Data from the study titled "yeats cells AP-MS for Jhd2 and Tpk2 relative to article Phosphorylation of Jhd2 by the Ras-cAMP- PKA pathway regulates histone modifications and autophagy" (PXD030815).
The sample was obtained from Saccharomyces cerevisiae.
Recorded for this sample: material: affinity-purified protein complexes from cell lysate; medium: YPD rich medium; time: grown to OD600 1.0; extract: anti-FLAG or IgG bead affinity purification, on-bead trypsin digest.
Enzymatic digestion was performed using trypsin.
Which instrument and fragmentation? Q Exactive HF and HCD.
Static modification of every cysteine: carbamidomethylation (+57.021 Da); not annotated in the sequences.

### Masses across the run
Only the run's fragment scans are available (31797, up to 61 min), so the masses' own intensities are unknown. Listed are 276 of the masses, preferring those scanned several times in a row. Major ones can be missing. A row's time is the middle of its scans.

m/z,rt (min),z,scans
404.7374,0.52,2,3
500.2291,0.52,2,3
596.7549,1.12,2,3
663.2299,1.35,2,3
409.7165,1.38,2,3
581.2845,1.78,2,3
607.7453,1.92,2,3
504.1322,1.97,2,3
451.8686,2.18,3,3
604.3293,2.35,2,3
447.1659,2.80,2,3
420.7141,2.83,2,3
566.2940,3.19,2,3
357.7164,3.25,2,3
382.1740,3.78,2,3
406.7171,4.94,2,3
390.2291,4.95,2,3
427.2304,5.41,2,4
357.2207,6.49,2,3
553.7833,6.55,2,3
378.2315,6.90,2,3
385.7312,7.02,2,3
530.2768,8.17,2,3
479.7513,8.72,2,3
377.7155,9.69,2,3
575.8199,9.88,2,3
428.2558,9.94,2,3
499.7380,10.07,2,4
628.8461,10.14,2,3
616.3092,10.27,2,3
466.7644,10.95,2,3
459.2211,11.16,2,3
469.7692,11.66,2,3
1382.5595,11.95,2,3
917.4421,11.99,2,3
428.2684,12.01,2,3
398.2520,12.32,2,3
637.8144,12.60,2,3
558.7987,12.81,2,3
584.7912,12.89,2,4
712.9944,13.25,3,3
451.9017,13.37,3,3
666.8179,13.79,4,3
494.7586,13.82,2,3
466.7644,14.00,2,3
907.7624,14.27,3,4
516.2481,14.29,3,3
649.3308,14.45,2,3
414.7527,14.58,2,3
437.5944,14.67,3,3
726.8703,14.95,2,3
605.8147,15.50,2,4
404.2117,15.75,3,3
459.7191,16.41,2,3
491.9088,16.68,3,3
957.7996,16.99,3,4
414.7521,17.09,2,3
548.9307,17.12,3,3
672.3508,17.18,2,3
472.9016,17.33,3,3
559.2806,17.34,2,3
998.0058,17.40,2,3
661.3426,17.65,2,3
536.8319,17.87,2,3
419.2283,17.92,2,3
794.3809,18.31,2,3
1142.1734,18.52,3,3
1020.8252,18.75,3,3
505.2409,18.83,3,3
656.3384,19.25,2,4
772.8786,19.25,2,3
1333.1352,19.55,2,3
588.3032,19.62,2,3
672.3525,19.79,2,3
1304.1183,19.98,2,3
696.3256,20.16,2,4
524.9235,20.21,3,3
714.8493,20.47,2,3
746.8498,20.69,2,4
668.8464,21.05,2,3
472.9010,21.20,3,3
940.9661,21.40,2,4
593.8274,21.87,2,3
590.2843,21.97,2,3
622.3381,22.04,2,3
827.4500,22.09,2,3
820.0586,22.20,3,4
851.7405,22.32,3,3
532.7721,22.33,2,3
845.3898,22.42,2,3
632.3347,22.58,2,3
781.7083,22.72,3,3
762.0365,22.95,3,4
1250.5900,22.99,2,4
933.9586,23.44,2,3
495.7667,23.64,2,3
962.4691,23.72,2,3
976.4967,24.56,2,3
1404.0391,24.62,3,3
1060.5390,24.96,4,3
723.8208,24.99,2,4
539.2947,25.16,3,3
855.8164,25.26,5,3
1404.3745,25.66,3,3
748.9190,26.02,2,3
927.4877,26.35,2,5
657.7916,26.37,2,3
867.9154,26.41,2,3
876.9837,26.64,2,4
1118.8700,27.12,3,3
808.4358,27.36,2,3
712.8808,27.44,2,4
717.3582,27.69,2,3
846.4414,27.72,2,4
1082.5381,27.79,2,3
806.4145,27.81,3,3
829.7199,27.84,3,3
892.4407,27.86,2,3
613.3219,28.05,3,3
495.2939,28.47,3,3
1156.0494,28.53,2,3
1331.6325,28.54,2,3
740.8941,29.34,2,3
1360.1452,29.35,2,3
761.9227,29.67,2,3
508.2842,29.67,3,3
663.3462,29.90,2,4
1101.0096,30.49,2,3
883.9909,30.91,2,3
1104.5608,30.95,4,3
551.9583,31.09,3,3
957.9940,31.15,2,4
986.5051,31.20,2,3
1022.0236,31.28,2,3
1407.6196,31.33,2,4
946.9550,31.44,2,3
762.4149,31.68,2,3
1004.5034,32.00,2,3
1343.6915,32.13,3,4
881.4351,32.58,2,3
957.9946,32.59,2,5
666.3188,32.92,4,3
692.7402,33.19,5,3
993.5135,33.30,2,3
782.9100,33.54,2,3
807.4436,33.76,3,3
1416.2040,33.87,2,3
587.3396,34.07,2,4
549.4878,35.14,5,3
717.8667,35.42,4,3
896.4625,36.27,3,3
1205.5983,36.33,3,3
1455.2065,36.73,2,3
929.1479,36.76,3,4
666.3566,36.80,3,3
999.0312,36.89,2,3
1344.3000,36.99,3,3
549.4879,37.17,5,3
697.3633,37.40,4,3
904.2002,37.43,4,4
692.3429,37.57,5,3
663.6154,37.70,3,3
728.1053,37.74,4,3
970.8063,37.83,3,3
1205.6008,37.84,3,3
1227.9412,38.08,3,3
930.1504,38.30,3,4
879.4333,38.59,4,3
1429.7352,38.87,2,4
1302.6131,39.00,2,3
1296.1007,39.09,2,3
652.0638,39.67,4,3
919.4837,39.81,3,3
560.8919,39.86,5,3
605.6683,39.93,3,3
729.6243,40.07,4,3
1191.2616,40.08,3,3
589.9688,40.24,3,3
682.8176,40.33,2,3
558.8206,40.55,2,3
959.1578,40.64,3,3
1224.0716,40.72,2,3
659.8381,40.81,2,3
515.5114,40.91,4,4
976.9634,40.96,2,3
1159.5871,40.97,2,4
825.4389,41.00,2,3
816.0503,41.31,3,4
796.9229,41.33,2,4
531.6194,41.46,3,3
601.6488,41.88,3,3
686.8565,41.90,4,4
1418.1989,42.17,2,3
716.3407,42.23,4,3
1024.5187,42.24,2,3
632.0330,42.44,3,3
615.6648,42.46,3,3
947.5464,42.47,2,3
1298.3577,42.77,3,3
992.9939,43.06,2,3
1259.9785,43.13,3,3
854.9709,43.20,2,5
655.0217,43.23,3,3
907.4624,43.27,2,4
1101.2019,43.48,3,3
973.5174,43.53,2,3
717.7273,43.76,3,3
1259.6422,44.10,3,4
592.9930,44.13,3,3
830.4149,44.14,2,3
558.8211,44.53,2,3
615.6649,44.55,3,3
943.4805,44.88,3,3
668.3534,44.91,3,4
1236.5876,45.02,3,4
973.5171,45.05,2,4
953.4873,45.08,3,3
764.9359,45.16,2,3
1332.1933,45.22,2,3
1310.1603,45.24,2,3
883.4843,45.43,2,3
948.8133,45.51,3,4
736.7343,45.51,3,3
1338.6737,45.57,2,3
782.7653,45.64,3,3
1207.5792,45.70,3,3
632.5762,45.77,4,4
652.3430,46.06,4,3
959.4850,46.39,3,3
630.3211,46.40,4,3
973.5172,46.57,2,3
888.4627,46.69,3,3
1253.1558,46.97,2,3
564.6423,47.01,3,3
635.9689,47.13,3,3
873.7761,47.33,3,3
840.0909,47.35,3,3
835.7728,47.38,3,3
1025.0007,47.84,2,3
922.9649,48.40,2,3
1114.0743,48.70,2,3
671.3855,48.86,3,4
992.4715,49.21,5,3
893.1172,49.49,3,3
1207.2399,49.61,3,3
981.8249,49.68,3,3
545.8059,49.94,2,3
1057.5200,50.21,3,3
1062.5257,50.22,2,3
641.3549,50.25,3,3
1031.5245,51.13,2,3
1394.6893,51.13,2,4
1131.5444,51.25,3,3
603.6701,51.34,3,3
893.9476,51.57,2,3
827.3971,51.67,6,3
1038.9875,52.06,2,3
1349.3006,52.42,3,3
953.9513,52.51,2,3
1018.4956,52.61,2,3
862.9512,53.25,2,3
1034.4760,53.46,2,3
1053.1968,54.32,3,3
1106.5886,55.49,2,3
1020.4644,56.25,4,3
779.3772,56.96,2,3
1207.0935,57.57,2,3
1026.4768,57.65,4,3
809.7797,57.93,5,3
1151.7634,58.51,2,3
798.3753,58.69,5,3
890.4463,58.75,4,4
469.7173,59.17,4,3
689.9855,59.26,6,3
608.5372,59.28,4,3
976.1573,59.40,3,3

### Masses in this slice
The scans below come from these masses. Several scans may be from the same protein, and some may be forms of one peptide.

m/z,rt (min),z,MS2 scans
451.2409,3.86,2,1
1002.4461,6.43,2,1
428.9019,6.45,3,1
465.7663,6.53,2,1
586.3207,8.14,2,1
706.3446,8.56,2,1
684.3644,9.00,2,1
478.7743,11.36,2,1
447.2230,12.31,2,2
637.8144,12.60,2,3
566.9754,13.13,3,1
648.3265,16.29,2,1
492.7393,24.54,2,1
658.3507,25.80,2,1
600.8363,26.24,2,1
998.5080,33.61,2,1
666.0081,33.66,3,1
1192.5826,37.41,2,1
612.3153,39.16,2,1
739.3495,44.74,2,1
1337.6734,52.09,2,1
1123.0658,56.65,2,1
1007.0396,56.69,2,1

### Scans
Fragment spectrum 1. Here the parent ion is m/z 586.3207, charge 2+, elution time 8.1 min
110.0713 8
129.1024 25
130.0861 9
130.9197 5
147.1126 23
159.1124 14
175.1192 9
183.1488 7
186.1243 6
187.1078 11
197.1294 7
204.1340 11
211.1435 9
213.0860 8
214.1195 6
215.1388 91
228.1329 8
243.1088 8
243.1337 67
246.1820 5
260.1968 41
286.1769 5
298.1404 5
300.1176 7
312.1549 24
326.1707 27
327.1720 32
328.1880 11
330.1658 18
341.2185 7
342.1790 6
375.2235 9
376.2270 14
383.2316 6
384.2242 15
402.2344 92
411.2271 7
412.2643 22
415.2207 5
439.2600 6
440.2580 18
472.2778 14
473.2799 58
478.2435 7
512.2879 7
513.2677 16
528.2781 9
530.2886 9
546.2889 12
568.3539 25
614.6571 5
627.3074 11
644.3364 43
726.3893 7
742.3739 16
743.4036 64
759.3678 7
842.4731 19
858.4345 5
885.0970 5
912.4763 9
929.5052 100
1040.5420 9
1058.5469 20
ID: IESVVNQPTGK
Certainty: 99%
Also possible: none found
Source protein: Fatty acid synthase subunit beta (FAS1, P07149)
What each peak is: y9 at 929.5052, y4 at 402.2344, a2 at 215.1388, b2 at 243.1337, y7 at 743.4036, y6 at 644.3364, y1-H2O at 129.1024, b3-H2O at 312.1549, y1 at 147.1126, y10 at 1058.5469, y8 at 842.4731, b3 at 330.1658, y5-NH3 at 513.2677, y4-H2O at 384.2242, y2-NH3 at 187.1078, y2 at 204.1340, y6-NH3 at 627.3074, y9-NH3 at 912.4763, y1-NH3 at 130.0861, y10-H2O at 1040.5420, y5 at 530.2886, NQ internal at 243.1088, y5-H2O at 512.2879, b4-H2O at 411.2271, VNQ internal at 342.1790, y2-H2O at 186.1243, VN internal at 214.1195, ESVV internal at 415.2207, SVV internal at 286.1769

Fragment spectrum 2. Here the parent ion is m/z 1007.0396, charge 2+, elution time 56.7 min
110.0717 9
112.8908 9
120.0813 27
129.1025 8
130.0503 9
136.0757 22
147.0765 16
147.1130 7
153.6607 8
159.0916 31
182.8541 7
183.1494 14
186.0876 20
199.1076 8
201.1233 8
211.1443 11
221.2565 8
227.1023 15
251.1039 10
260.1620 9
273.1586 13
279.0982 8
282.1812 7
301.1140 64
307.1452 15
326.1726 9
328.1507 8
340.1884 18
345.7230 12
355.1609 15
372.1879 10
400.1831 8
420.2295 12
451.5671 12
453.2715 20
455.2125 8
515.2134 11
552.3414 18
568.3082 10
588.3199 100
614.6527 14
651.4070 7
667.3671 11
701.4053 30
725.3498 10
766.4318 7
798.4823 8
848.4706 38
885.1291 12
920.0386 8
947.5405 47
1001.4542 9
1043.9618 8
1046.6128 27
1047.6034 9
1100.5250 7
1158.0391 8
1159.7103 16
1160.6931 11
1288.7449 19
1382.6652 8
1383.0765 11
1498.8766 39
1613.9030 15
ID: ANDVDPIELVVFLPALCK
Certainty: 99%
Also possible: none found
Source protein: Large ribosomal subunit protein eL8B (RPL8B, P29453) (or a close relative)
What each peak is: y5 at 588.3199, b3 at 301.1140, y8 at 947.5405, y13 at 1498.8766, y7 at 848.4706, y6 at 701.4053, immonium F at 120.0813, y9 at 1046.6128, PIEL internal at 453.2715, b2 at 186.0876, y11 at 1288.7449, PIELV internal at 552.3414, PIE internal at 340.1884, y10 at 1159.7103, y14 at 1613.9030, y2 at 307.1452, PI-CO internal at 183.1494, y3 at 420.2295, PI internal at 211.1443, b5 at 515.2134, a4 at 372.1879, b7 at 725.3498, DPI internal at 326.1726, y1-H2O at 129.1025, DPIE internal at 455.2125, b4 at 400.1831, PIELVV internal at 651.4070, y1 at 147.1130, LPA internal at 282.1812

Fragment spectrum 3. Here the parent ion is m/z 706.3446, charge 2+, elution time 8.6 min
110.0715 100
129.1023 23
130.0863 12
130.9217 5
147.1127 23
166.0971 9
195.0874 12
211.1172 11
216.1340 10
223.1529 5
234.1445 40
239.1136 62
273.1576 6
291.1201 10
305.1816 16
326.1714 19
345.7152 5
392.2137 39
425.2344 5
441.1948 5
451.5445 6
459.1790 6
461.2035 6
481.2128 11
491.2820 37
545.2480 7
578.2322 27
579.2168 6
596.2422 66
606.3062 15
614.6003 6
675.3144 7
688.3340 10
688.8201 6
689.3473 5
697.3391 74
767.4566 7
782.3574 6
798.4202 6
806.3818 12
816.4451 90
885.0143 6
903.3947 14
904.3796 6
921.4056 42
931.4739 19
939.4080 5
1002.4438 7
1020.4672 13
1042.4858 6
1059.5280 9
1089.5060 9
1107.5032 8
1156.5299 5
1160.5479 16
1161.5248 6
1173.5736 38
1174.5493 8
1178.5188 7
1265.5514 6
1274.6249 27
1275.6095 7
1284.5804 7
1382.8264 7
ID: HTNQDPLDVSASK
Certainty: 99%
Also possible: none found
Source protein: Transposon Ty1-DR6 Gag-Pol polyprotein (TY1B-DR6, P0C2I3) (or a close relative)
What each peak is: immonium H at 110.0715, y8 at 816.4451, p-H2O++ at 697.3391, b5 at 596.2422, b2 at 239.1136, b8 at 921.4056, y2 at 234.1445, y4 at 392.2137, y11 at 1173.5736, y5 at 491.2820, y12 at 1274.6249, b5-H2O at 578.2322, y1 at 147.1127, y1-H2O at 129.1023, DPL internal at 326.1714, y9 at 931.4739, y3 at 305.1816, y6 at 606.3062, b8-H2O at 903.3947, b9 at 1020.4672, y1-NH3 at 130.0863, b7 at 806.3818, a2 at 211.1172, b4 at 481.2128, y2-H2O at 216.1340, y10 at 1059.5280, b10 at 1107.5032, b10-H2O++ at 545.2480, b11-NH3 at 1161.5248, b8++ at 461.2035, b5-NH3 at 579.2168, b8-NH3 at 904.3796, DPLD internal at 441.1948

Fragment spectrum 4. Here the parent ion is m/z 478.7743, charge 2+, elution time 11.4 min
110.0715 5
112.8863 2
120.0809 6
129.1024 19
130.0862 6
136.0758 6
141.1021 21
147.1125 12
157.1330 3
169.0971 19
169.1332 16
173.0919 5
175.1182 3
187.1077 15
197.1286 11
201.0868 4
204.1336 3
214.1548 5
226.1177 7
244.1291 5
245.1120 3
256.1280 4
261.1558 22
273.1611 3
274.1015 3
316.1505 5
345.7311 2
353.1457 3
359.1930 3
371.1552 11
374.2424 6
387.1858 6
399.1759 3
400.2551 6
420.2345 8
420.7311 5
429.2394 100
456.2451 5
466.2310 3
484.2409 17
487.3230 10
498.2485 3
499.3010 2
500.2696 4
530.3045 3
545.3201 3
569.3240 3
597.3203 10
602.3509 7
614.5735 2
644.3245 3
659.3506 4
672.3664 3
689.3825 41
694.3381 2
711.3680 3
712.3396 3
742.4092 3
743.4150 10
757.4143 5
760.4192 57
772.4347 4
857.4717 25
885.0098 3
ID: VPASDLINK
Certainty: 99%
Also possible: none found
Source protein: Fatty acid synthase subunit beta (FAS1, P07149)
What each peak is: y8++ at 429.2394, y7 at 760.4192, y6 at 689.3825, y8 at 857.4717, y2 at 261.1558, PA-CO internal at 141.1021, PA internal at 169.0971, y1-H2O at 129.1024, PASDL internal at 484.2409, a2 at 169.1332, y1 at 147.1125, b2 at 197.1286, PASD internal at 371.1552, y4 at 487.3230, PASDLI internal at 597.3203, y8-H2O++ at 420.2345, y5 at 602.3509, ASDL internal at 387.1858, y1-NH3 at 130.0862, y3 at 374.2424, y2-NH3 at 244.1291, SDL internal at 316.1505, y8-NH3++ at 420.7311, DLIN internal at 456.2451, PAS internal at 256.1280, ASD internal at 274.1015, y7-H2O at 742.4092

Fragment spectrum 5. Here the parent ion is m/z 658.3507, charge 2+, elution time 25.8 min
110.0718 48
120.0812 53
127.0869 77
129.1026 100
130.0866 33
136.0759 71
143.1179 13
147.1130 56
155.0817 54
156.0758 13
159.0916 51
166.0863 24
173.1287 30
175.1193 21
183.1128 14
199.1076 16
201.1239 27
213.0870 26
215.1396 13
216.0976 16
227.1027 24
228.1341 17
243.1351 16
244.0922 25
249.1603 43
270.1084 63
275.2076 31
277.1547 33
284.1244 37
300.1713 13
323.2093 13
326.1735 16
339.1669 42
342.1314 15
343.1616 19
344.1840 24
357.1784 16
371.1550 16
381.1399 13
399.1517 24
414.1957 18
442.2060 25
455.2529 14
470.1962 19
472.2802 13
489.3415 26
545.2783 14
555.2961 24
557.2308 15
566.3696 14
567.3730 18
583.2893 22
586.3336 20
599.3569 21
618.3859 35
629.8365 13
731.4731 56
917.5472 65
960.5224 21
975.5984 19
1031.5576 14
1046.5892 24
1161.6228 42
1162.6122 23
ID: GPDEWLETIKK
Certainty: 99%
Also possible: none found
Source protein: Serine/threonine-protein phosphatase PP1-1 (SIT4, P20604)
What each peak is: y1-H2O at 129.1026, a2 at 127.0869, y7 at 917.5472, b3 at 270.1084, y1 at 147.1130, y6 at 731.4731, b2 at 155.0817, immonium W at 159.0916, y9 at 1161.6228, y5 at 618.3859, y1-NH3 at 130.0866, y2 at 275.2076, y4 at 489.3415, b4 at 399.1517, y8 at 1046.5892, LET internal at 344.1840, LET-H2O internal at 326.1735, a4 at 371.1550, PDE internal at 342.1314, y10++ at 629.8365, b4-H2O at 381.1399, ETIK internal at 472.2802

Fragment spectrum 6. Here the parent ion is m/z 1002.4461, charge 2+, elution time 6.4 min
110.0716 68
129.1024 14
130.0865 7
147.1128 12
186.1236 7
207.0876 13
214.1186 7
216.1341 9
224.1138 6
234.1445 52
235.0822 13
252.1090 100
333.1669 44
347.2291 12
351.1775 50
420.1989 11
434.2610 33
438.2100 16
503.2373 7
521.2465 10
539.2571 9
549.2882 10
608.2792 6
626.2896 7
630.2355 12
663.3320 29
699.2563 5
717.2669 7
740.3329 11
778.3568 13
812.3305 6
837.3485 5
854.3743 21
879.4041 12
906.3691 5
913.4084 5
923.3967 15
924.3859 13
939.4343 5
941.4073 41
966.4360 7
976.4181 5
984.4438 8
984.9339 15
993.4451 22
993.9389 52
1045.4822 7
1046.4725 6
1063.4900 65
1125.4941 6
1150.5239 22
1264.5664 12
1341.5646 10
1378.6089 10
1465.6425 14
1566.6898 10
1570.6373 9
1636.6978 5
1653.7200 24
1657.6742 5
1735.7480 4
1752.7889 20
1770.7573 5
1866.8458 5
ID: HNVSTSNNSPSTDNDSISK
Certainty: 99%
Also possible: none found
Source protein: Transposon Ty1-DR6 Gag-Pol polyprotein (TY1B-DR6, P0C2I3) (or a close relative)
What each peak is: b2 at 252.1090, immonium H at 110.0716, y10 at 1063.4900, y2 at 234.1445, p-NH3++ at 993.9389, b3 at 351.1775, b3-H2O at 333.1669, b9 at 941.4073, y4 at 434.2610, y6 at 663.3320, y16 at 1653.7200, y11 at 1150.5239, p-H2O++ at 993.4451, b8 at 854.3743, y17 at 1752.7889, b4 at 438.2100, b9-H2O at 923.3967, y1-H2O at 129.1024, y14 at 1465.6425, b2-NH3 at 235.0822, y7 at 778.3568, b9-NH3 at 924.3859, y1 at 147.1128, y8 at 879.4041, PSTDND internal at 630.2355, y12 at 1264.5664, y3 at 347.2291, b7 at 740.3329, b4-H2O at 420.1989, y15 at 1566.6898, b5-H2O at 521.2465, y13 at 1378.6089, y5 at 549.2882, b13 at 1341.5646, y2-H2O at 216.1341, b5 at 539.2571, b15 at 1570.6373, y9 at 966.4360, b6 at 626.2896, NV-CO internal at 186.1236, y1-NH3 at 130.0865, NV internal at 214.1186, y10-H2O at 1045.4822, b6-H2O at 608.2792, a2 at 224.1138, b11 at 1125.4941, y10-NH3 at 1046.4725, y16-NH3 at 1636.6978, b17 at 1770.7573, y18 at 1866.8458, b8-NH3 at 837.3485, a9 at 913.4084, b16 at 1657.6742, y17-NH3 at 1735.7480

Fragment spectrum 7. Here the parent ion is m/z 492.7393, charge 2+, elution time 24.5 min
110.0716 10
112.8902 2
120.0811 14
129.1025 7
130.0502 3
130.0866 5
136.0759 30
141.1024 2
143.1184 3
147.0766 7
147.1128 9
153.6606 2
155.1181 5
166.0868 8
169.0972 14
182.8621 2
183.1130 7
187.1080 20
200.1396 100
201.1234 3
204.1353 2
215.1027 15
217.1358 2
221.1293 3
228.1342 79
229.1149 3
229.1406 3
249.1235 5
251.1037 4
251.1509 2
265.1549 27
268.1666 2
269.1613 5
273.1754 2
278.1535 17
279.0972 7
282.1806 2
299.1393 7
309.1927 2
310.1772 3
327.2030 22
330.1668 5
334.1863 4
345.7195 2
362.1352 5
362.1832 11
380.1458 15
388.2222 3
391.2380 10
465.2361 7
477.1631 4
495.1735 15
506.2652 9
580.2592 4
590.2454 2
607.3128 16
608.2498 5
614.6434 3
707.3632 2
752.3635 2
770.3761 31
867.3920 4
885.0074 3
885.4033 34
ID: VDYTDIMK
Certainty: 99%
Also possible: none found
Source protein: Transposon Ty1-DR6 Gag-Pol polyprotein (TY1B-DR6, P0C2I3) (or a close relative)
What each peak is: y7 at 885.4033, y6 at 770.3761, immonium Y at 136.0759, a2 at 187.1080, y2 at 278.1535, y5 at 607.3128, b2 at 215.1027, DYT internal at 380.1458, DYTD internal at 495.1735, y3 at 391.2380, y4 at 506.2652, y1 at 147.1128, y1-H2O at 129.1025, TDI internal at 330.1668, DYT-H2O internal at 362.1352, y1-NH3 at 130.0866, y7-H2O at 867.3920, y6-H2O at 752.3635

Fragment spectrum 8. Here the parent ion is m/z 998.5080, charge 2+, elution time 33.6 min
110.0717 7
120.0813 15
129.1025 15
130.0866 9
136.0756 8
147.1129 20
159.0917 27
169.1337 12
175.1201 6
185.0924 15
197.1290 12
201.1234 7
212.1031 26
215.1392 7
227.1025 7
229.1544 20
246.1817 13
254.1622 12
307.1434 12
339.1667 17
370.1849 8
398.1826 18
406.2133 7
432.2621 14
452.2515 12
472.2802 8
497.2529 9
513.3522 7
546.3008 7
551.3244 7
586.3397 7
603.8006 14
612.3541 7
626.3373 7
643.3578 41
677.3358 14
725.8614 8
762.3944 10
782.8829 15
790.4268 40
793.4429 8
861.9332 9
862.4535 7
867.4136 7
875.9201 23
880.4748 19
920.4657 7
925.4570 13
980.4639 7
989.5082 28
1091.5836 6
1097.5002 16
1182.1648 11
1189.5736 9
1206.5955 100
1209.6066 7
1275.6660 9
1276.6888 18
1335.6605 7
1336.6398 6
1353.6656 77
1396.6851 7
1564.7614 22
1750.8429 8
ID: RPPPMLTSPNDFPNWVK
Certainty: 99%
Also possible: none found
Source protein: Transposon Ty1-DR6 Gag-Pol polyprotein (TY1B-DR6, P0C2I3) (or a close relative)
What each peak is: b11 at 1206.5955, b12 at 1353.6656, y5 at 643.3578, y6 at 790.4268, p-H2O++ at 989.5082, immonium W at 159.0917, PN internal at 212.1031, b15++ at 875.9201, b14 at 1564.7614, y2-NH3 at 229.1544, y1 at 147.1129, b8 at 880.4748, PNW internal at 398.1826, y1-H2O at 129.1025, immonium F at 120.0813, SP internal at 185.0924, b14++ at 782.8829, b12++ at 677.3358, b11++ at 603.8006, y3 at 432.2621, y2 at 246.1817, b16++ at 925.4570, LT-H2O internal at 197.1290, b2 at 254.1622, y1-NH3 at 130.0866, b11-NH3 at 1189.5736, PNWV internal at 497.2529, b7 at 793.4429, b15 at 1750.8429, b13++ at 725.8614, b15-NH3++ at 867.4136, y5-NH3 at 626.3373, LT internal at 215.1392, b12-H2O at 1335.6605, b8-H2O at 862.4535, y16++ at 920.4657, y4 at 546.3008, b12-NH3 at 1336.6398

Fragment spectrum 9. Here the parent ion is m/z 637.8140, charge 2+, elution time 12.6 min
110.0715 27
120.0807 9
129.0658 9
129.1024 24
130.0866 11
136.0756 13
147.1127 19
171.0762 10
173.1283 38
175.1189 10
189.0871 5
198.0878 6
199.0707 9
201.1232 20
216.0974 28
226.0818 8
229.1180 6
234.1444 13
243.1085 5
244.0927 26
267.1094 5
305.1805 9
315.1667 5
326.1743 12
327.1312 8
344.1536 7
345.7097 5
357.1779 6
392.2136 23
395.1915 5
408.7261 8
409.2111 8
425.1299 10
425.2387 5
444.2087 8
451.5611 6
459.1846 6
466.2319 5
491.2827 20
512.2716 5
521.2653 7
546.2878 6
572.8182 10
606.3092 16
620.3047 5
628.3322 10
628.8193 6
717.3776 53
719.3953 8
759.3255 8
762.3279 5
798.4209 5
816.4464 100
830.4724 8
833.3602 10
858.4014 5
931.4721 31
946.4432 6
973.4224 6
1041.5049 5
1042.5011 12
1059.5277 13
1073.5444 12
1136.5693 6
Compared with scan 3, the neutral mass is about 137.06 Da lighter. Shared peaks include scan 3's y2, y3, y4, y5, y6, y8, y9 and y10. Moved by the same mass: that scan's b4 to 344.1536 (b3 here), b5 to 459.1846 (b4 here).
ID: TNQDPLDVSASK
Certainty: 99%
Also possible: none found
Source protein: Transposon Ty1-DR6 Gag-Pol polyprotein (TY1B-DR6, P0C2I3) (or a close relative)
What each peak is: y8 at 816.4464, y9 at 931.4721, b2 at 216.0974, QD internal at 244.0927, y1-H2O at 129.1024, y4 at 392.2136, y5 at 491.2827, LD-CO internal at 201.1232, y1 at 147.1127, y6 at 606.3092, y2 at 234.1444, y10 at 1059.5277, y10-NH3 at 1042.5011, y1-NH3 at 130.0866, b2-NH3 at 199.0707, y3 at 305.1805, y7 at 719.3953, y8++ at 408.7261, b3-NH3 at 327.1312, b3 at 344.1536, y10-H2O++ at 521.2653, b2-H2O at 198.0878, b4 at 459.1846, LD internal at 229.1180, PLDVS internal at 512.2716, PLDV internal at 425.2387, NQ internal at 243.1085

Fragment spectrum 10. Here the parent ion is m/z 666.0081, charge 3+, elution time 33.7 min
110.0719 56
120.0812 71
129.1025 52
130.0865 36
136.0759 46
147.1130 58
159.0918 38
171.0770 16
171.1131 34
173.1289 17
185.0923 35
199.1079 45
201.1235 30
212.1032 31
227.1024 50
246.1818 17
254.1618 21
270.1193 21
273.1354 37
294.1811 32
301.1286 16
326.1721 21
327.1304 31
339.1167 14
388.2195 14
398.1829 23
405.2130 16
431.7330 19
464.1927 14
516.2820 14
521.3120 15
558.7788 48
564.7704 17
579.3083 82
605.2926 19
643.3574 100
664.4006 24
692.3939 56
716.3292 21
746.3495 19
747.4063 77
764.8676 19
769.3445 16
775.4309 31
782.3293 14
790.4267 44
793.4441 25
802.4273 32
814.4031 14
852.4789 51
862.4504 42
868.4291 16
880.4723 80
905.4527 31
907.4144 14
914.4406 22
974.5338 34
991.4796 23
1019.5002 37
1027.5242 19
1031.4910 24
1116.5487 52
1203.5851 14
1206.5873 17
The same neutral mass as scan 8, at another charge and at about the same time. The peaks in common include scan 8's b2, b7, b8, b11, y1, y2, y5 and y6.
ID: RPPPMLTSPNDFPNWVK
Certainty: 99%
Also possible: none found
Source protein: Transposon Ty1-DR6 Gag-Pol polyprotein (TY1B-DR6, P0C2I3) (or a close relative)
What each peak is: y5 at 643.3574, b5 at 579.3083, b8 at 880.4723, immonium F at 120.0812, y1 at 147.1130, b6 at 692.3939, y9 at 1116.5487, y1-H2O at 129.1025, a8 at 852.4789, y9++ at 558.7788, y6 at 790.4267, immonium W at 159.0918, y8 at 1019.5002, NW-CO internal at 273.1354, y1-NH3 at 130.0865, SP internal at 185.0923, b7-H2O at 775.4309, y7 at 905.4527, PND internal at 327.1304, PN internal at 212.1032, b7 at 793.4441, a6 at 664.4006, PNW internal at 398.1829, b2 at 254.1618, b8-H2O++ at 431.7330, y2 at 246.1818, b11 at 1206.5873, NW internal at 301.1286, y14-H2O++ at 814.4031, b7-H2O++ at 388.2195, y10 at 1203.5851

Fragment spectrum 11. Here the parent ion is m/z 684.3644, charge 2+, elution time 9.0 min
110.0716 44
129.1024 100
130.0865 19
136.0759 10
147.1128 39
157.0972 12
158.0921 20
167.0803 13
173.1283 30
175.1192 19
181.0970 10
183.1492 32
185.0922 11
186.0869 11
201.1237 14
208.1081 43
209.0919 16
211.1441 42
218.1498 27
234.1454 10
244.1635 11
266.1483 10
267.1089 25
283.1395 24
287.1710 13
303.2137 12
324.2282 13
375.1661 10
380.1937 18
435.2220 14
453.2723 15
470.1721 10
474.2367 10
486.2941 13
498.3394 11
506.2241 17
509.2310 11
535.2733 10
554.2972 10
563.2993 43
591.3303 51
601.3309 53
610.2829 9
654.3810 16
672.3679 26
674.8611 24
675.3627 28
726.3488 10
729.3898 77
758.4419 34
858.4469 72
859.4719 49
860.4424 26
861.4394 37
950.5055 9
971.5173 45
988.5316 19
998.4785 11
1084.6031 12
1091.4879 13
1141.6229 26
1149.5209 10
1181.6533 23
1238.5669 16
ID: IEHETPLLNSSK
Certainty: 99%
Also possible: none found
Source protein: Actin patches distal protein 1 (APD1, P38281)
What each peak is: y1-H2O at 129.1024, immonium H at 110.0716, y10++ at 563.2993, y1 at 147.1128, y7 at 758.4419, p-H2O++ at 675.3627, y9 at 988.5316, y1-NH3 at 130.0865, b3 at 380.1937, y4 at 435.2220, PLL internal at 324.2282, b4 at 509.2310, y10-H2O++ at 554.2972, y2 at 234.1454, b5 at 610.2829

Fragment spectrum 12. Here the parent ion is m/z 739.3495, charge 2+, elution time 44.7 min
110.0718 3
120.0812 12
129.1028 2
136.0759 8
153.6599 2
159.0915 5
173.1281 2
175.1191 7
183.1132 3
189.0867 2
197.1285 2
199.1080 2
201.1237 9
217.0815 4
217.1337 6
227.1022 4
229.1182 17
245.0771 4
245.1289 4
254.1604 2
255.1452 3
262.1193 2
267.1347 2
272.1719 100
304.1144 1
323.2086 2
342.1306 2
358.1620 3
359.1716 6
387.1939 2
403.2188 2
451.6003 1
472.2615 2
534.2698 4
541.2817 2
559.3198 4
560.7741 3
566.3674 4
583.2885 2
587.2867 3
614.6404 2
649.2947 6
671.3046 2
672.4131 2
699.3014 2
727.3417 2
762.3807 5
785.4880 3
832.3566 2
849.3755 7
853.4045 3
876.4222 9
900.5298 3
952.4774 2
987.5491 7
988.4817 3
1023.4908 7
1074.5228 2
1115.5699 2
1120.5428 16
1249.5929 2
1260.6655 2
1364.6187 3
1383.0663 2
ID: IDEPFNLDFDPR
Certainty: 99%
Also possible: none found
Source protein: Fatty acid synthase subunit beta (FAS1, P07149)
What each peak is: y2 at 272.1719, b2 at 229.1182, y9 at 1120.5428, immonium F at 120.0812, a2 at 201.1237, y7 at 876.4222, y1 at 175.1191, y8 at 1023.4908, PFN internal at 359.1716, y5 at 649.2947, PF-CO internal at 217.1337, y6 at 762.3807, DE-CO internal at 217.0815, PF internal at 245.1289, EP internal at 227.1022, y4 at 534.2698, DE internal at 245.0771, y11 at 1364.6187, y9++ at 560.7741, b3 at 358.1620, y2-NH3 at 255.1452, PFNLD internal at 587.2867, FN internal at 262.1193, b6-NH3 at 699.3014, y10 at 1249.5929, DEP internal at 342.1306, y2-H2O at 254.1604, y3 at 387.1939, EP-CO internal at 199.1080

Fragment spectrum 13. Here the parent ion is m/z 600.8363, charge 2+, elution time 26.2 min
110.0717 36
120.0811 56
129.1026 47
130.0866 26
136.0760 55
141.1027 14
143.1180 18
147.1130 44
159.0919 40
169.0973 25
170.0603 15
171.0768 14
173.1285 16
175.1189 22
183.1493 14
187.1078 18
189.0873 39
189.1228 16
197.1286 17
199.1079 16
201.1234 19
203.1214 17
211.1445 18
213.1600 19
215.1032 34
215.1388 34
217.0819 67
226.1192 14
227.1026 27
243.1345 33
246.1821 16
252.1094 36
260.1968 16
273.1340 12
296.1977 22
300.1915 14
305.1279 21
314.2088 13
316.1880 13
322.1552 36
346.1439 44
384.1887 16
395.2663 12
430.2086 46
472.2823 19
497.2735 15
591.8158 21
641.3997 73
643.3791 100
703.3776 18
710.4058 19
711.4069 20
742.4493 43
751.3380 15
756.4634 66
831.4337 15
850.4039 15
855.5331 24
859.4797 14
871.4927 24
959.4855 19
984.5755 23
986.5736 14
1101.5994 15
ID: VDMVLPNTALK
Certainty: 99%
Also possible: none found
Source protein: Fatty acid synthase subunit beta (FAS1, P07149)
What each peak is: y6 at 643.3791, y7 at 756.4634, y1-H2O at 129.1026, b3 at 346.1439, y1 at 147.1130, b2 at 215.1032, y1-NH3 at 130.0866, y8 at 855.5331, a2 at 187.1078, y2 at 260.1968, PNTA internal at 384.1887, PNTAL internal at 497.2735, y10 at 1101.5994, y9 at 986.5736, y3-NH3 at 314.2088

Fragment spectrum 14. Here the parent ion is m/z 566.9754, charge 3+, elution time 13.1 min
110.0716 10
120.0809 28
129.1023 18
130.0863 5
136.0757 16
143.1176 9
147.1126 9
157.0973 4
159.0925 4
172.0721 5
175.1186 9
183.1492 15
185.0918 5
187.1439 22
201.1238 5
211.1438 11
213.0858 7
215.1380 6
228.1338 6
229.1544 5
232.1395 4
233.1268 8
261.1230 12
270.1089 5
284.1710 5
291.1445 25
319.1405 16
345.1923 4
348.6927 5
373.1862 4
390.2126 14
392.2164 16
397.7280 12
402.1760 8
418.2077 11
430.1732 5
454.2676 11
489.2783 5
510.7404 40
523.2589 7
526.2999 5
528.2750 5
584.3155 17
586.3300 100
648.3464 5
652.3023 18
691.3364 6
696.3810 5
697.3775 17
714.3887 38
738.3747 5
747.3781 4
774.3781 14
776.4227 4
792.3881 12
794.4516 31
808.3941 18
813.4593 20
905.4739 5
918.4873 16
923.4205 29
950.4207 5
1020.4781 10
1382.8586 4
ID: NKGEVYTIPLGGSVHK
Certainty: 90%
Also possible: none found
Source protein: Proteasome subunit beta type-1 (PRE3, P38624)
What each peak is: y11++ at 586.3300, y8 at 794.4516, y1-H2O at 129.1023, y6 at 584.3155, immonium Y at 136.0757, b7-H2O at 774.3781, y8++ at 397.7280, b7 at 792.3881, y9++ at 454.2676, immonium H at 110.0716, y1 at 147.1126, b6 at 691.3364, LGG internal at 228.1338, b8 at 905.4739, y1-NH3 at 130.0863, y2 at 284.1710, b5 at 528.2750

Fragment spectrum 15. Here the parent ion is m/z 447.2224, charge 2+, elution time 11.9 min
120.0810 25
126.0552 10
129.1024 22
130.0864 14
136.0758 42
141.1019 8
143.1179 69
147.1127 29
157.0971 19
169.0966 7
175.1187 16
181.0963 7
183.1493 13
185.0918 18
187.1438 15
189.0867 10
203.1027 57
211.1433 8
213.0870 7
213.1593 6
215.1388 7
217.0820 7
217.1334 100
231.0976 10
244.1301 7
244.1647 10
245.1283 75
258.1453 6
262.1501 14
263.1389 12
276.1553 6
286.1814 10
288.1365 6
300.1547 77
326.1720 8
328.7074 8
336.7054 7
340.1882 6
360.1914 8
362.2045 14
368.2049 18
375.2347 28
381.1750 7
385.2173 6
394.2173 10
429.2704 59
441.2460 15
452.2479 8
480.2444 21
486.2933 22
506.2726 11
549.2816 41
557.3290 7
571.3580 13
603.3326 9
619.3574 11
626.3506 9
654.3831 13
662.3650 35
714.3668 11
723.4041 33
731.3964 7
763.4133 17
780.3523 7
ID: IDANFADK
Certainty: 60%
Also possible: none found
Source protein: Large ribosomal subunit protein eL8B (RPL8B, P29453) (or a close relative), if the peptide is right
What each peak is: b3 at 300.1547, y1 at 147.1127, immonium F at 120.0810, y1-H2O at 129.1024, y4 at 480.2444, y1-NH3 at 130.0864, y2-H2O at 244.1301, y7 at 780.3523

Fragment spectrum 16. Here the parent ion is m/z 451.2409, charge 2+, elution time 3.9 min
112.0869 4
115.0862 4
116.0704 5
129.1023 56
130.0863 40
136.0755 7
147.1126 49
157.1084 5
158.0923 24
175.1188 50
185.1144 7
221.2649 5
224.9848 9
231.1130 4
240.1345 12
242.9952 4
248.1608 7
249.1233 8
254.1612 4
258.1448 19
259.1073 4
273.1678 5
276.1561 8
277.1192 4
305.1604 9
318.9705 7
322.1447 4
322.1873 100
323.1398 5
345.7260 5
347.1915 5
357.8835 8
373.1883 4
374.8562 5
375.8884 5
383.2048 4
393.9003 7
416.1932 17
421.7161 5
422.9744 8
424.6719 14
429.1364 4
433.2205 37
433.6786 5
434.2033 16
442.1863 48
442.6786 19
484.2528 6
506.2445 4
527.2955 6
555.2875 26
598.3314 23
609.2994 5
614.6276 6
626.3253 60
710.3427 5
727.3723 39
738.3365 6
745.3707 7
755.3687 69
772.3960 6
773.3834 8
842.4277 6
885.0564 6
ID: RPETAAEK
Certainty: 99%
Also possible: none found
Source protein: Large ribosomal subunit protein eL8B (RPL8B, P29453) (or a close relative)
What each peak is: b7 at 755.3687, b6 at 626.3253, y1-H2O at 129.1023, y1 at 147.1126, y1-NH3 at 130.0863, a7 at 727.3723, b5 at 555.2875, a6 at 598.3314, y2-H2O at 258.1448, y2 at 276.1561, y7 at 745.3707, a5 at 527.2955, b7-NH3 at 738.3365, b4 at 484.2528, y3 at 347.1915, b6-NH3 at 609.2994, b3 at 383.2048, immonium R-NH3 at 112.0869, y7++ at 373.1883, b2 at 254.1612

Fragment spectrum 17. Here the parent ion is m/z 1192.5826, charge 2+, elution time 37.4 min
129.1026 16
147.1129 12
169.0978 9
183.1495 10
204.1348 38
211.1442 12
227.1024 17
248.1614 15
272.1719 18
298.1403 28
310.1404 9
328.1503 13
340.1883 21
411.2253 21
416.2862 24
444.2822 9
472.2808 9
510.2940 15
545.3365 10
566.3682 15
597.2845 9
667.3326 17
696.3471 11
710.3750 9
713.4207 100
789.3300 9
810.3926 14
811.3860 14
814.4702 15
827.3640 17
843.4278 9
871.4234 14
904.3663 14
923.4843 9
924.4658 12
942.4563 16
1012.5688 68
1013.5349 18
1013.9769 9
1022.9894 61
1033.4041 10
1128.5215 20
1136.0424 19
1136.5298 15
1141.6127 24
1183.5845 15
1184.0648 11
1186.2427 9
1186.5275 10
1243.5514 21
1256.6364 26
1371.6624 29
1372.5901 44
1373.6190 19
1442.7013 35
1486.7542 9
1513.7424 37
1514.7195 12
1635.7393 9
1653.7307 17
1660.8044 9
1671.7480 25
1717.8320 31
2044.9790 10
ID: LPEPTEGFAADDEPTTPAELVGK
Certainty: 99%
Also possible: none found
Source protein: Fatty acid synthase subunit beta (FAS1, P07149)
What each peak is: y7 at 713.4207, y10 at 1012.5688, y20++ at 1022.9894, b13 at 1372.5901, y2 at 204.1348, y15 at 1513.7424, y14 at 1442.7013, y17 at 1717.8320, y13 at 1371.6624, PAE internal at 298.1403, y12 at 1256.6364, b16 at 1671.7480, y11 at 1141.6127, y4 at 416.2862, PAEL internal at 411.2253, b3 at 340.1883, b12 at 1243.5514, b11 at 1128.5215, y22++ at 1136.0424, b16-H2O at 1653.7307, PE internal at 227.1024, b6 at 667.3326, b9 at 942.4563, y1-H2O at 129.1026, y8 at 814.4702, PAELV internal at 510.2940, p-H2O++ at 1183.5845, b8 at 871.4234, EPT internal at 328.1503, b2 at 211.1442, y1 at 147.1129, p-NH3++ at 1184.0648, y5 at 545.3365, a2 at 183.1495, y20 at 2044.9790, PA internal at 169.0978, y16 at 1660.8044, EPT-H2O internal at 310.1404, y20-H2O++ at 1013.9769, a8 at 843.4278

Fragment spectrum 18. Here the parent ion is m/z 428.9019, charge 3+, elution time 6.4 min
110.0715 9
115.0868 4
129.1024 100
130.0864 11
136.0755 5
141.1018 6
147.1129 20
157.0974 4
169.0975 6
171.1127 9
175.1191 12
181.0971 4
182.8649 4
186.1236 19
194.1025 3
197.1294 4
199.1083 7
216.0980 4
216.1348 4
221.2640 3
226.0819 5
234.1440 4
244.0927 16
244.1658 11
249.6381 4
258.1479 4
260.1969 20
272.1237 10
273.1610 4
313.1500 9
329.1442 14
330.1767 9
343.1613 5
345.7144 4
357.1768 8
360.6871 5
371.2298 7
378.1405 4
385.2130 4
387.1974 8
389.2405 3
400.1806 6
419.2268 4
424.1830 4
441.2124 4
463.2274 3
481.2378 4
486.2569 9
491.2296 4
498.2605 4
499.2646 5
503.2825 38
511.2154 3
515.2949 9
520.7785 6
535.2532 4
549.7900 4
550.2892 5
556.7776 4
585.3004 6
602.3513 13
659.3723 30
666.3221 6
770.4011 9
ID: GKPTNQGVNELK
Certainty: 99%
Also possible: none found
Source protein: Large ribosomal subunit protein eL15A (RPL15A, P05748) (or a close relative)
What each peak is: y1-H2O at 129.1024, y4 at 503.2825, y6 at 659.3723, y2 at 260.1969, y1 at 147.1129, b2 at 186.1236, y5 at 602.3513, y1-NH3 at 130.0864, PTN internal at 313.1500, y7-NH3 at 770.4011, y4-NH3 at 486.2569, NEL internal at 357.1768, y3-H2O at 371.2298, GVNE internal at 400.1806, b2-NH3 at 169.0975, b7-NH3 at 666.3221, VNE internal at 343.1613, y10++ at 550.2892, b5-NH3 at 481.2378, b5++ at 249.6381, PTNQ internal at 441.2124, y7-H2O++ at 385.2130, y3 at 389.2405

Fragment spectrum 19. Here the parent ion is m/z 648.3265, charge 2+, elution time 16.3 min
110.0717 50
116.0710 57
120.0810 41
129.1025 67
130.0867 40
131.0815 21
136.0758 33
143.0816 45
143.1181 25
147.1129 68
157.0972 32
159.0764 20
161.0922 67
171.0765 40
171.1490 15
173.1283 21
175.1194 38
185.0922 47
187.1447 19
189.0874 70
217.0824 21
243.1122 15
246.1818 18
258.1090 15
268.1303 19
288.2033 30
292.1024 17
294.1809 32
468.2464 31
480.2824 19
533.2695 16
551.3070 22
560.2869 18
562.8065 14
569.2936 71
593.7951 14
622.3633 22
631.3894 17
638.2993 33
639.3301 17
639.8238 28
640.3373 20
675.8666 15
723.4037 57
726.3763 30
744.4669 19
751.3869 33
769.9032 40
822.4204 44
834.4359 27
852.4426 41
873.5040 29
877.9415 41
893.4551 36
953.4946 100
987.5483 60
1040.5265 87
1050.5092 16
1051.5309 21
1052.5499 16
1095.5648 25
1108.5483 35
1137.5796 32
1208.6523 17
ID: GTPSTETAASVFK
Certainty: 99%
Also possible: none found
Source protein: Proteasome subunit beta type-1 (PRE3, P38624)
What each peak is: y9 at 953.4946, y10 at 1040.5265, y11++ at 569.2936, y1 at 147.1129, y1-H2O at 129.1025, y7 at 723.4037, y8 at 852.4426, immonium F at 120.0810, y1-NH3 at 130.0867, y11 at 1137.5796, y2 at 294.1809, y9-H2O++ at 468.2464, y8-H2O at 834.4359, a2 at 131.0815, b2 at 159.0764, y4 at 480.2824, y11-H2O++ at 560.2869

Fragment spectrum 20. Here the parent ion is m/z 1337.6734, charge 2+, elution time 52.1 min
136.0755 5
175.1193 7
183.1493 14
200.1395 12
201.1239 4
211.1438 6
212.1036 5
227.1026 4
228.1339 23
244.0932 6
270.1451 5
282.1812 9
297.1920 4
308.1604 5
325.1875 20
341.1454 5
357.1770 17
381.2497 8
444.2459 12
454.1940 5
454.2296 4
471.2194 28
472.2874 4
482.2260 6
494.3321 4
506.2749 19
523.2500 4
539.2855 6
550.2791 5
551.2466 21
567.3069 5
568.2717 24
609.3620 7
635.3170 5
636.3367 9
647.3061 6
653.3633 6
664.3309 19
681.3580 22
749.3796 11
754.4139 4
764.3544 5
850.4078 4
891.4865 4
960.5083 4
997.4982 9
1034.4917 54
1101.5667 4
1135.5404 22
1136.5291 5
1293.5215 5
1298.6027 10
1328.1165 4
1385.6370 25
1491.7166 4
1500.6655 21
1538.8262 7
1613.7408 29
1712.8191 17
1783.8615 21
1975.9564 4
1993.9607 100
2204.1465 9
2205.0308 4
ID: NLENPIPIAVLDSYTPSTNEPYAR
Certainty: 99%
Also possible: none found
Source protein: Fatty acid synthase subunit beta (FAS1, P07149)
What each peak is: y9 at 1034.4917, y14 at 1613.7408, b4 at 471.2194, y12 at 1385.6370, b5 at 568.2717, b2 at 228.1339, b6 at 681.3580, y10 at 1135.5404, y16 at 1783.8615, y13 at 1500.6655, b5-NH3 at 551.2466, NPI internal at 325.1875, b6-NH3 at 664.3309, y4 at 506.2749, b3 at 357.1770, y15 at 1712.8191, PI-CO internal at 183.1493, a2 at 200.1395, y11 at 1298.6027, y18++ at 997.4982, PIA internal at 282.1812, y20 at 2204.1465, PIAV internal at 381.2497, y1 at 175.1193, PIAVLD internal at 609.3620, a6 at 653.3633, PI internal at 211.1438, EN internal at 244.0932, b4-NH3 at 454.1940, ENP internal at 341.1454, NP internal at 212.1036, y5 at 635.3170, immonium Y at 136.0755, LENP internal at 454.2296, PIAVL internal at 494.3321, EP internal at 227.1026, y7 at 850.4078, b8 at 891.4865

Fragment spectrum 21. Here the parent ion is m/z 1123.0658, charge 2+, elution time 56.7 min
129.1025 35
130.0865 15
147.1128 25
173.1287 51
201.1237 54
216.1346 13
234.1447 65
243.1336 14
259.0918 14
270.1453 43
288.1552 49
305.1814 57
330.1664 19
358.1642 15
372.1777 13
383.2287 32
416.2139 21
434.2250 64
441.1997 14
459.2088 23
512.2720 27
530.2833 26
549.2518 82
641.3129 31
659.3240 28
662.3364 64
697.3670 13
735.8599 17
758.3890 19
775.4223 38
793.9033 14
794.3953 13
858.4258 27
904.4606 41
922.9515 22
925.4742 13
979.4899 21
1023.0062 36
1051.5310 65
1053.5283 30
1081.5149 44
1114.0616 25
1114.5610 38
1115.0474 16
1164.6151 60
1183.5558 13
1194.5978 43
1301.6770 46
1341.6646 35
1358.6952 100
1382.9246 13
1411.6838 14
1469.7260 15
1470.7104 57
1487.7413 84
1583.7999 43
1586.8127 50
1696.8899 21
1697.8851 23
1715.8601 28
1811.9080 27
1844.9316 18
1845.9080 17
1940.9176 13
ID: SLSLEEVEGHLFEIIDEASK
Certainty: 99%
Also possible: none found
Source protein: Fatty acid synthase subunit beta (FAS1, P07149)
What each peak is: y12 at 1358.6952, y13 at 1487.7413, y5 at 549.2518, y9 at 1051.5310, y2 at 234.1447, y6 at 662.3364, y4 at 434.2250, y10 at 1164.6151, y3 at 305.1814, b13 at 1470.7104, b2 at 201.1237, a2 at 173.1287, y14 at 1586.8127, b3 at 288.1552, y11 at 1301.6770, b10 at 1081.5149, b14 at 1583.7999, b11 at 1194.5978, b3-H2O at 270.1453, y8 at 904.4606, p-NH3++ at 1114.5610, y7 at 775.4223, y18++ at 1023.0062, y1-H2O at 129.1025, b12 at 1341.6646, b4-H2O at 383.2287, b6-H2O at 641.3129, a10 at 1053.5283, b6 at 659.3240, y15 at 1715.8601, b5-H2O at 512.2720, b16 at 1811.9080, y15++ at 858.4258, b5 at 530.2833, p-H2O++ at 1114.0616, y1 at 147.1128, b15 isotope at 1697.8851, SLEE internal at 459.2088, y16++ at 922.9515, y4-H2O at 416.2139, b15 at 1696.8899, y17++ at 979.4899, SLE internal at 330.1664, b7 at 758.3890, b13++ at 735.8599, y1-NH3 at 130.0865, y13-H2O at 1469.7260, EE internal at 259.0918, y14++ at 793.9033, LE internal at 243.1336, LEE internal at 372.1777, y2-H2O at 216.1346

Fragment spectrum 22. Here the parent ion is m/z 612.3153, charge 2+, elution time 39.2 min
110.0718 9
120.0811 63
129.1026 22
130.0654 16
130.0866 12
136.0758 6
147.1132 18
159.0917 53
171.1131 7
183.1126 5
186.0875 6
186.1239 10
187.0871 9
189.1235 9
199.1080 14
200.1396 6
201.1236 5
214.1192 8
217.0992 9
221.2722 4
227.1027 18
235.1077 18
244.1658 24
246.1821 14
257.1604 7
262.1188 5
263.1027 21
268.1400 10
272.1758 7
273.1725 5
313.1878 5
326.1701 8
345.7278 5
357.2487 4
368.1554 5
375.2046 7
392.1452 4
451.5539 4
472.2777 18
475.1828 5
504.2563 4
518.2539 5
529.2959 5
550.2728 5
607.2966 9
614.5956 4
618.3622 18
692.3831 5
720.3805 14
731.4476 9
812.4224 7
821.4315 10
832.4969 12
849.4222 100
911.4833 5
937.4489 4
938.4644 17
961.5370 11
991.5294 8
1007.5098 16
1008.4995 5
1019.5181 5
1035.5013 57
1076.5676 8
ID: FDETIFNLPK
Certainty: 90%
Also possible: none found
Source protein: Fatty acid synthase subunit beta (FAS1, P07149)
What each peak is: immonium F at 120.0811, y2 at 244.1658, y1-H2O at 129.1026, b2 at 263.1027, y5 at 618.3622, y1 at 147.1132, a2 at 235.1077, y7 at 832.4969, y1-NH3 at 130.0866, y8 at 961.5370, y6 at 731.4476, y9 at 1076.5676, IFN internal at 375.2046, b4-H2O at 475.1828, y3 at 357.2487, b3 at 392.1452

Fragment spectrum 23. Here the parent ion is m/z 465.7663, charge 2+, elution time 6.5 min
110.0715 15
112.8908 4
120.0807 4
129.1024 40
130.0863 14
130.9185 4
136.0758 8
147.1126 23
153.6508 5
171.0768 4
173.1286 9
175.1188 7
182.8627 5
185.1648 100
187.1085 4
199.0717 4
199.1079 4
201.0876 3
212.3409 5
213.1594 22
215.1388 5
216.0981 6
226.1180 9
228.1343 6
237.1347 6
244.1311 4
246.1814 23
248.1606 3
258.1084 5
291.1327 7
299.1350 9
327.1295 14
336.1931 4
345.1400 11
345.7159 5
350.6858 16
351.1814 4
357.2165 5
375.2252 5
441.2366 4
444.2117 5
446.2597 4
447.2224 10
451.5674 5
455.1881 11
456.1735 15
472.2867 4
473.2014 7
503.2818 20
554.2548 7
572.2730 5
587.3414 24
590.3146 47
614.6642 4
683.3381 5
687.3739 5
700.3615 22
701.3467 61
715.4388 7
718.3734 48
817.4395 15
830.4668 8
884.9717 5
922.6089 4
ID: VDKPTLEK with an M+1 precursor
Certainty: 65%
Also possible: LTEQKSPK 10%
Source protein: eIF-2-alpha kinase activator GCN1 (GCN1, P33892), if the peptide is right
What each peak is (best match): y1-H2O at 129.1024, y5 at 587.3414, y1 at 147.1126, y1-NH3 at 130.0863, y7 at 830.4668, y6 at 715.4388, y4-NH3++ at 237.1347, a2 at 187.1085

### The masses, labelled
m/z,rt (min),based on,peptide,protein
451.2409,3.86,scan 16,RPETAAEK,RPL8B (or a close relative)
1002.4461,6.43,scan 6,HNVSTSNNSPSTDNDSISK,TY1B-DR6 (or a close relative)
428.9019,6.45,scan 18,GKPTNQGVNELK,RPL15A (or a close relative)
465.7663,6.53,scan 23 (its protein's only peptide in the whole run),VDKPTLEK with an M+1 precursor (uncertain),"GCN1, if the peptide is right (rests on one peptide)"
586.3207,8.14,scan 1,IESVVNQPTGK,FAS1
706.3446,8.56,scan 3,HTNQDPLDVSASK,TY1B-DR6 (or a close relative)
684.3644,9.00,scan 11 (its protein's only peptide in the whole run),IEHETPLLNSSK,APD1 (rests on one peptide)
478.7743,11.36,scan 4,VPASDLINK,FAS1
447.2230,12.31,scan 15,IDANFADK (uncertain),"RPL8B (or a close relative), if the peptide is right"
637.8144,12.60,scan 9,TNQDPLDVSASK,TY1B-DR6 (or a close relative)
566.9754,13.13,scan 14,NKGEVYTIPLGGSVHK,PRE3
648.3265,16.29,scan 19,GTPSTETAASVFK,PRE3
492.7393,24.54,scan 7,VDYTDIMK,TY1B-DR6 (or a close relative)
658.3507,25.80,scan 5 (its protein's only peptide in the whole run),GPDEWLETIKK,SIT4 (rests on one peptide)
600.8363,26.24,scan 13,VDMVLPNTALK,FAS1
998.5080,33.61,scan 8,RPPPMLTSPNDFPNWVK,TY1B-DR6 (or a close relative)
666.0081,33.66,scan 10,RPPPMLTSPNDFPNWVK,TY1B-DR6 (or a close relative)
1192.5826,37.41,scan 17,LPEPTEGFAADDEPTTPAELVGK,FAS1
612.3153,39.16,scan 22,FDETIFNLPK,FAS1
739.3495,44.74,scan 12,IDEPFNLDFDPR,FAS1
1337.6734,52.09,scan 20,NLENPIPIAVLDSYTPSTNEPYAR,FAS1
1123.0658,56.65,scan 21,SLSLEEVEGHLFEIIDEASK,FAS1
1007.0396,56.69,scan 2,ANDVDPIELVVFLPALCK,RPL8B (or a close relative)

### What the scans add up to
- Scans 1, 4, 12, 13, 17, 20, 21 and 22: 8 peptides of Fatty acid synthase subunit beta (FAS1, P07149). These scans cover residues 41-63, 433-441, 868-877, 1271-1282, 1378-1388, 1532-1555, 1613-1623 and 1930-1949 of its 2051 residues.
- Scans 2 and 16: 2 peptides of Large ribosomal subunit protein eL8B (RPL8B, P29453). These scans cover residues 98-105 and 154-171 of its 256 residues. Each could also come from a close relative. Scan 15 may belong here too.
- Scans 3, 6, 7, 8, 9 and 10: 5 peptides of Transposon Ty1-DR6 Gag-Pol polyprotein (TY1B-DR6, P0C2I3). These scans cover residues 27-39, 170-186, 243-250 and 401-419 of its 1755 residues. Each could also come from a close relative.
- Scans 14 and 19: 2 peptides of Proteasome subunit beta type-1 (PRE3, P38624). These scans cover residues 90-102 and 125-140 of its 215 residues.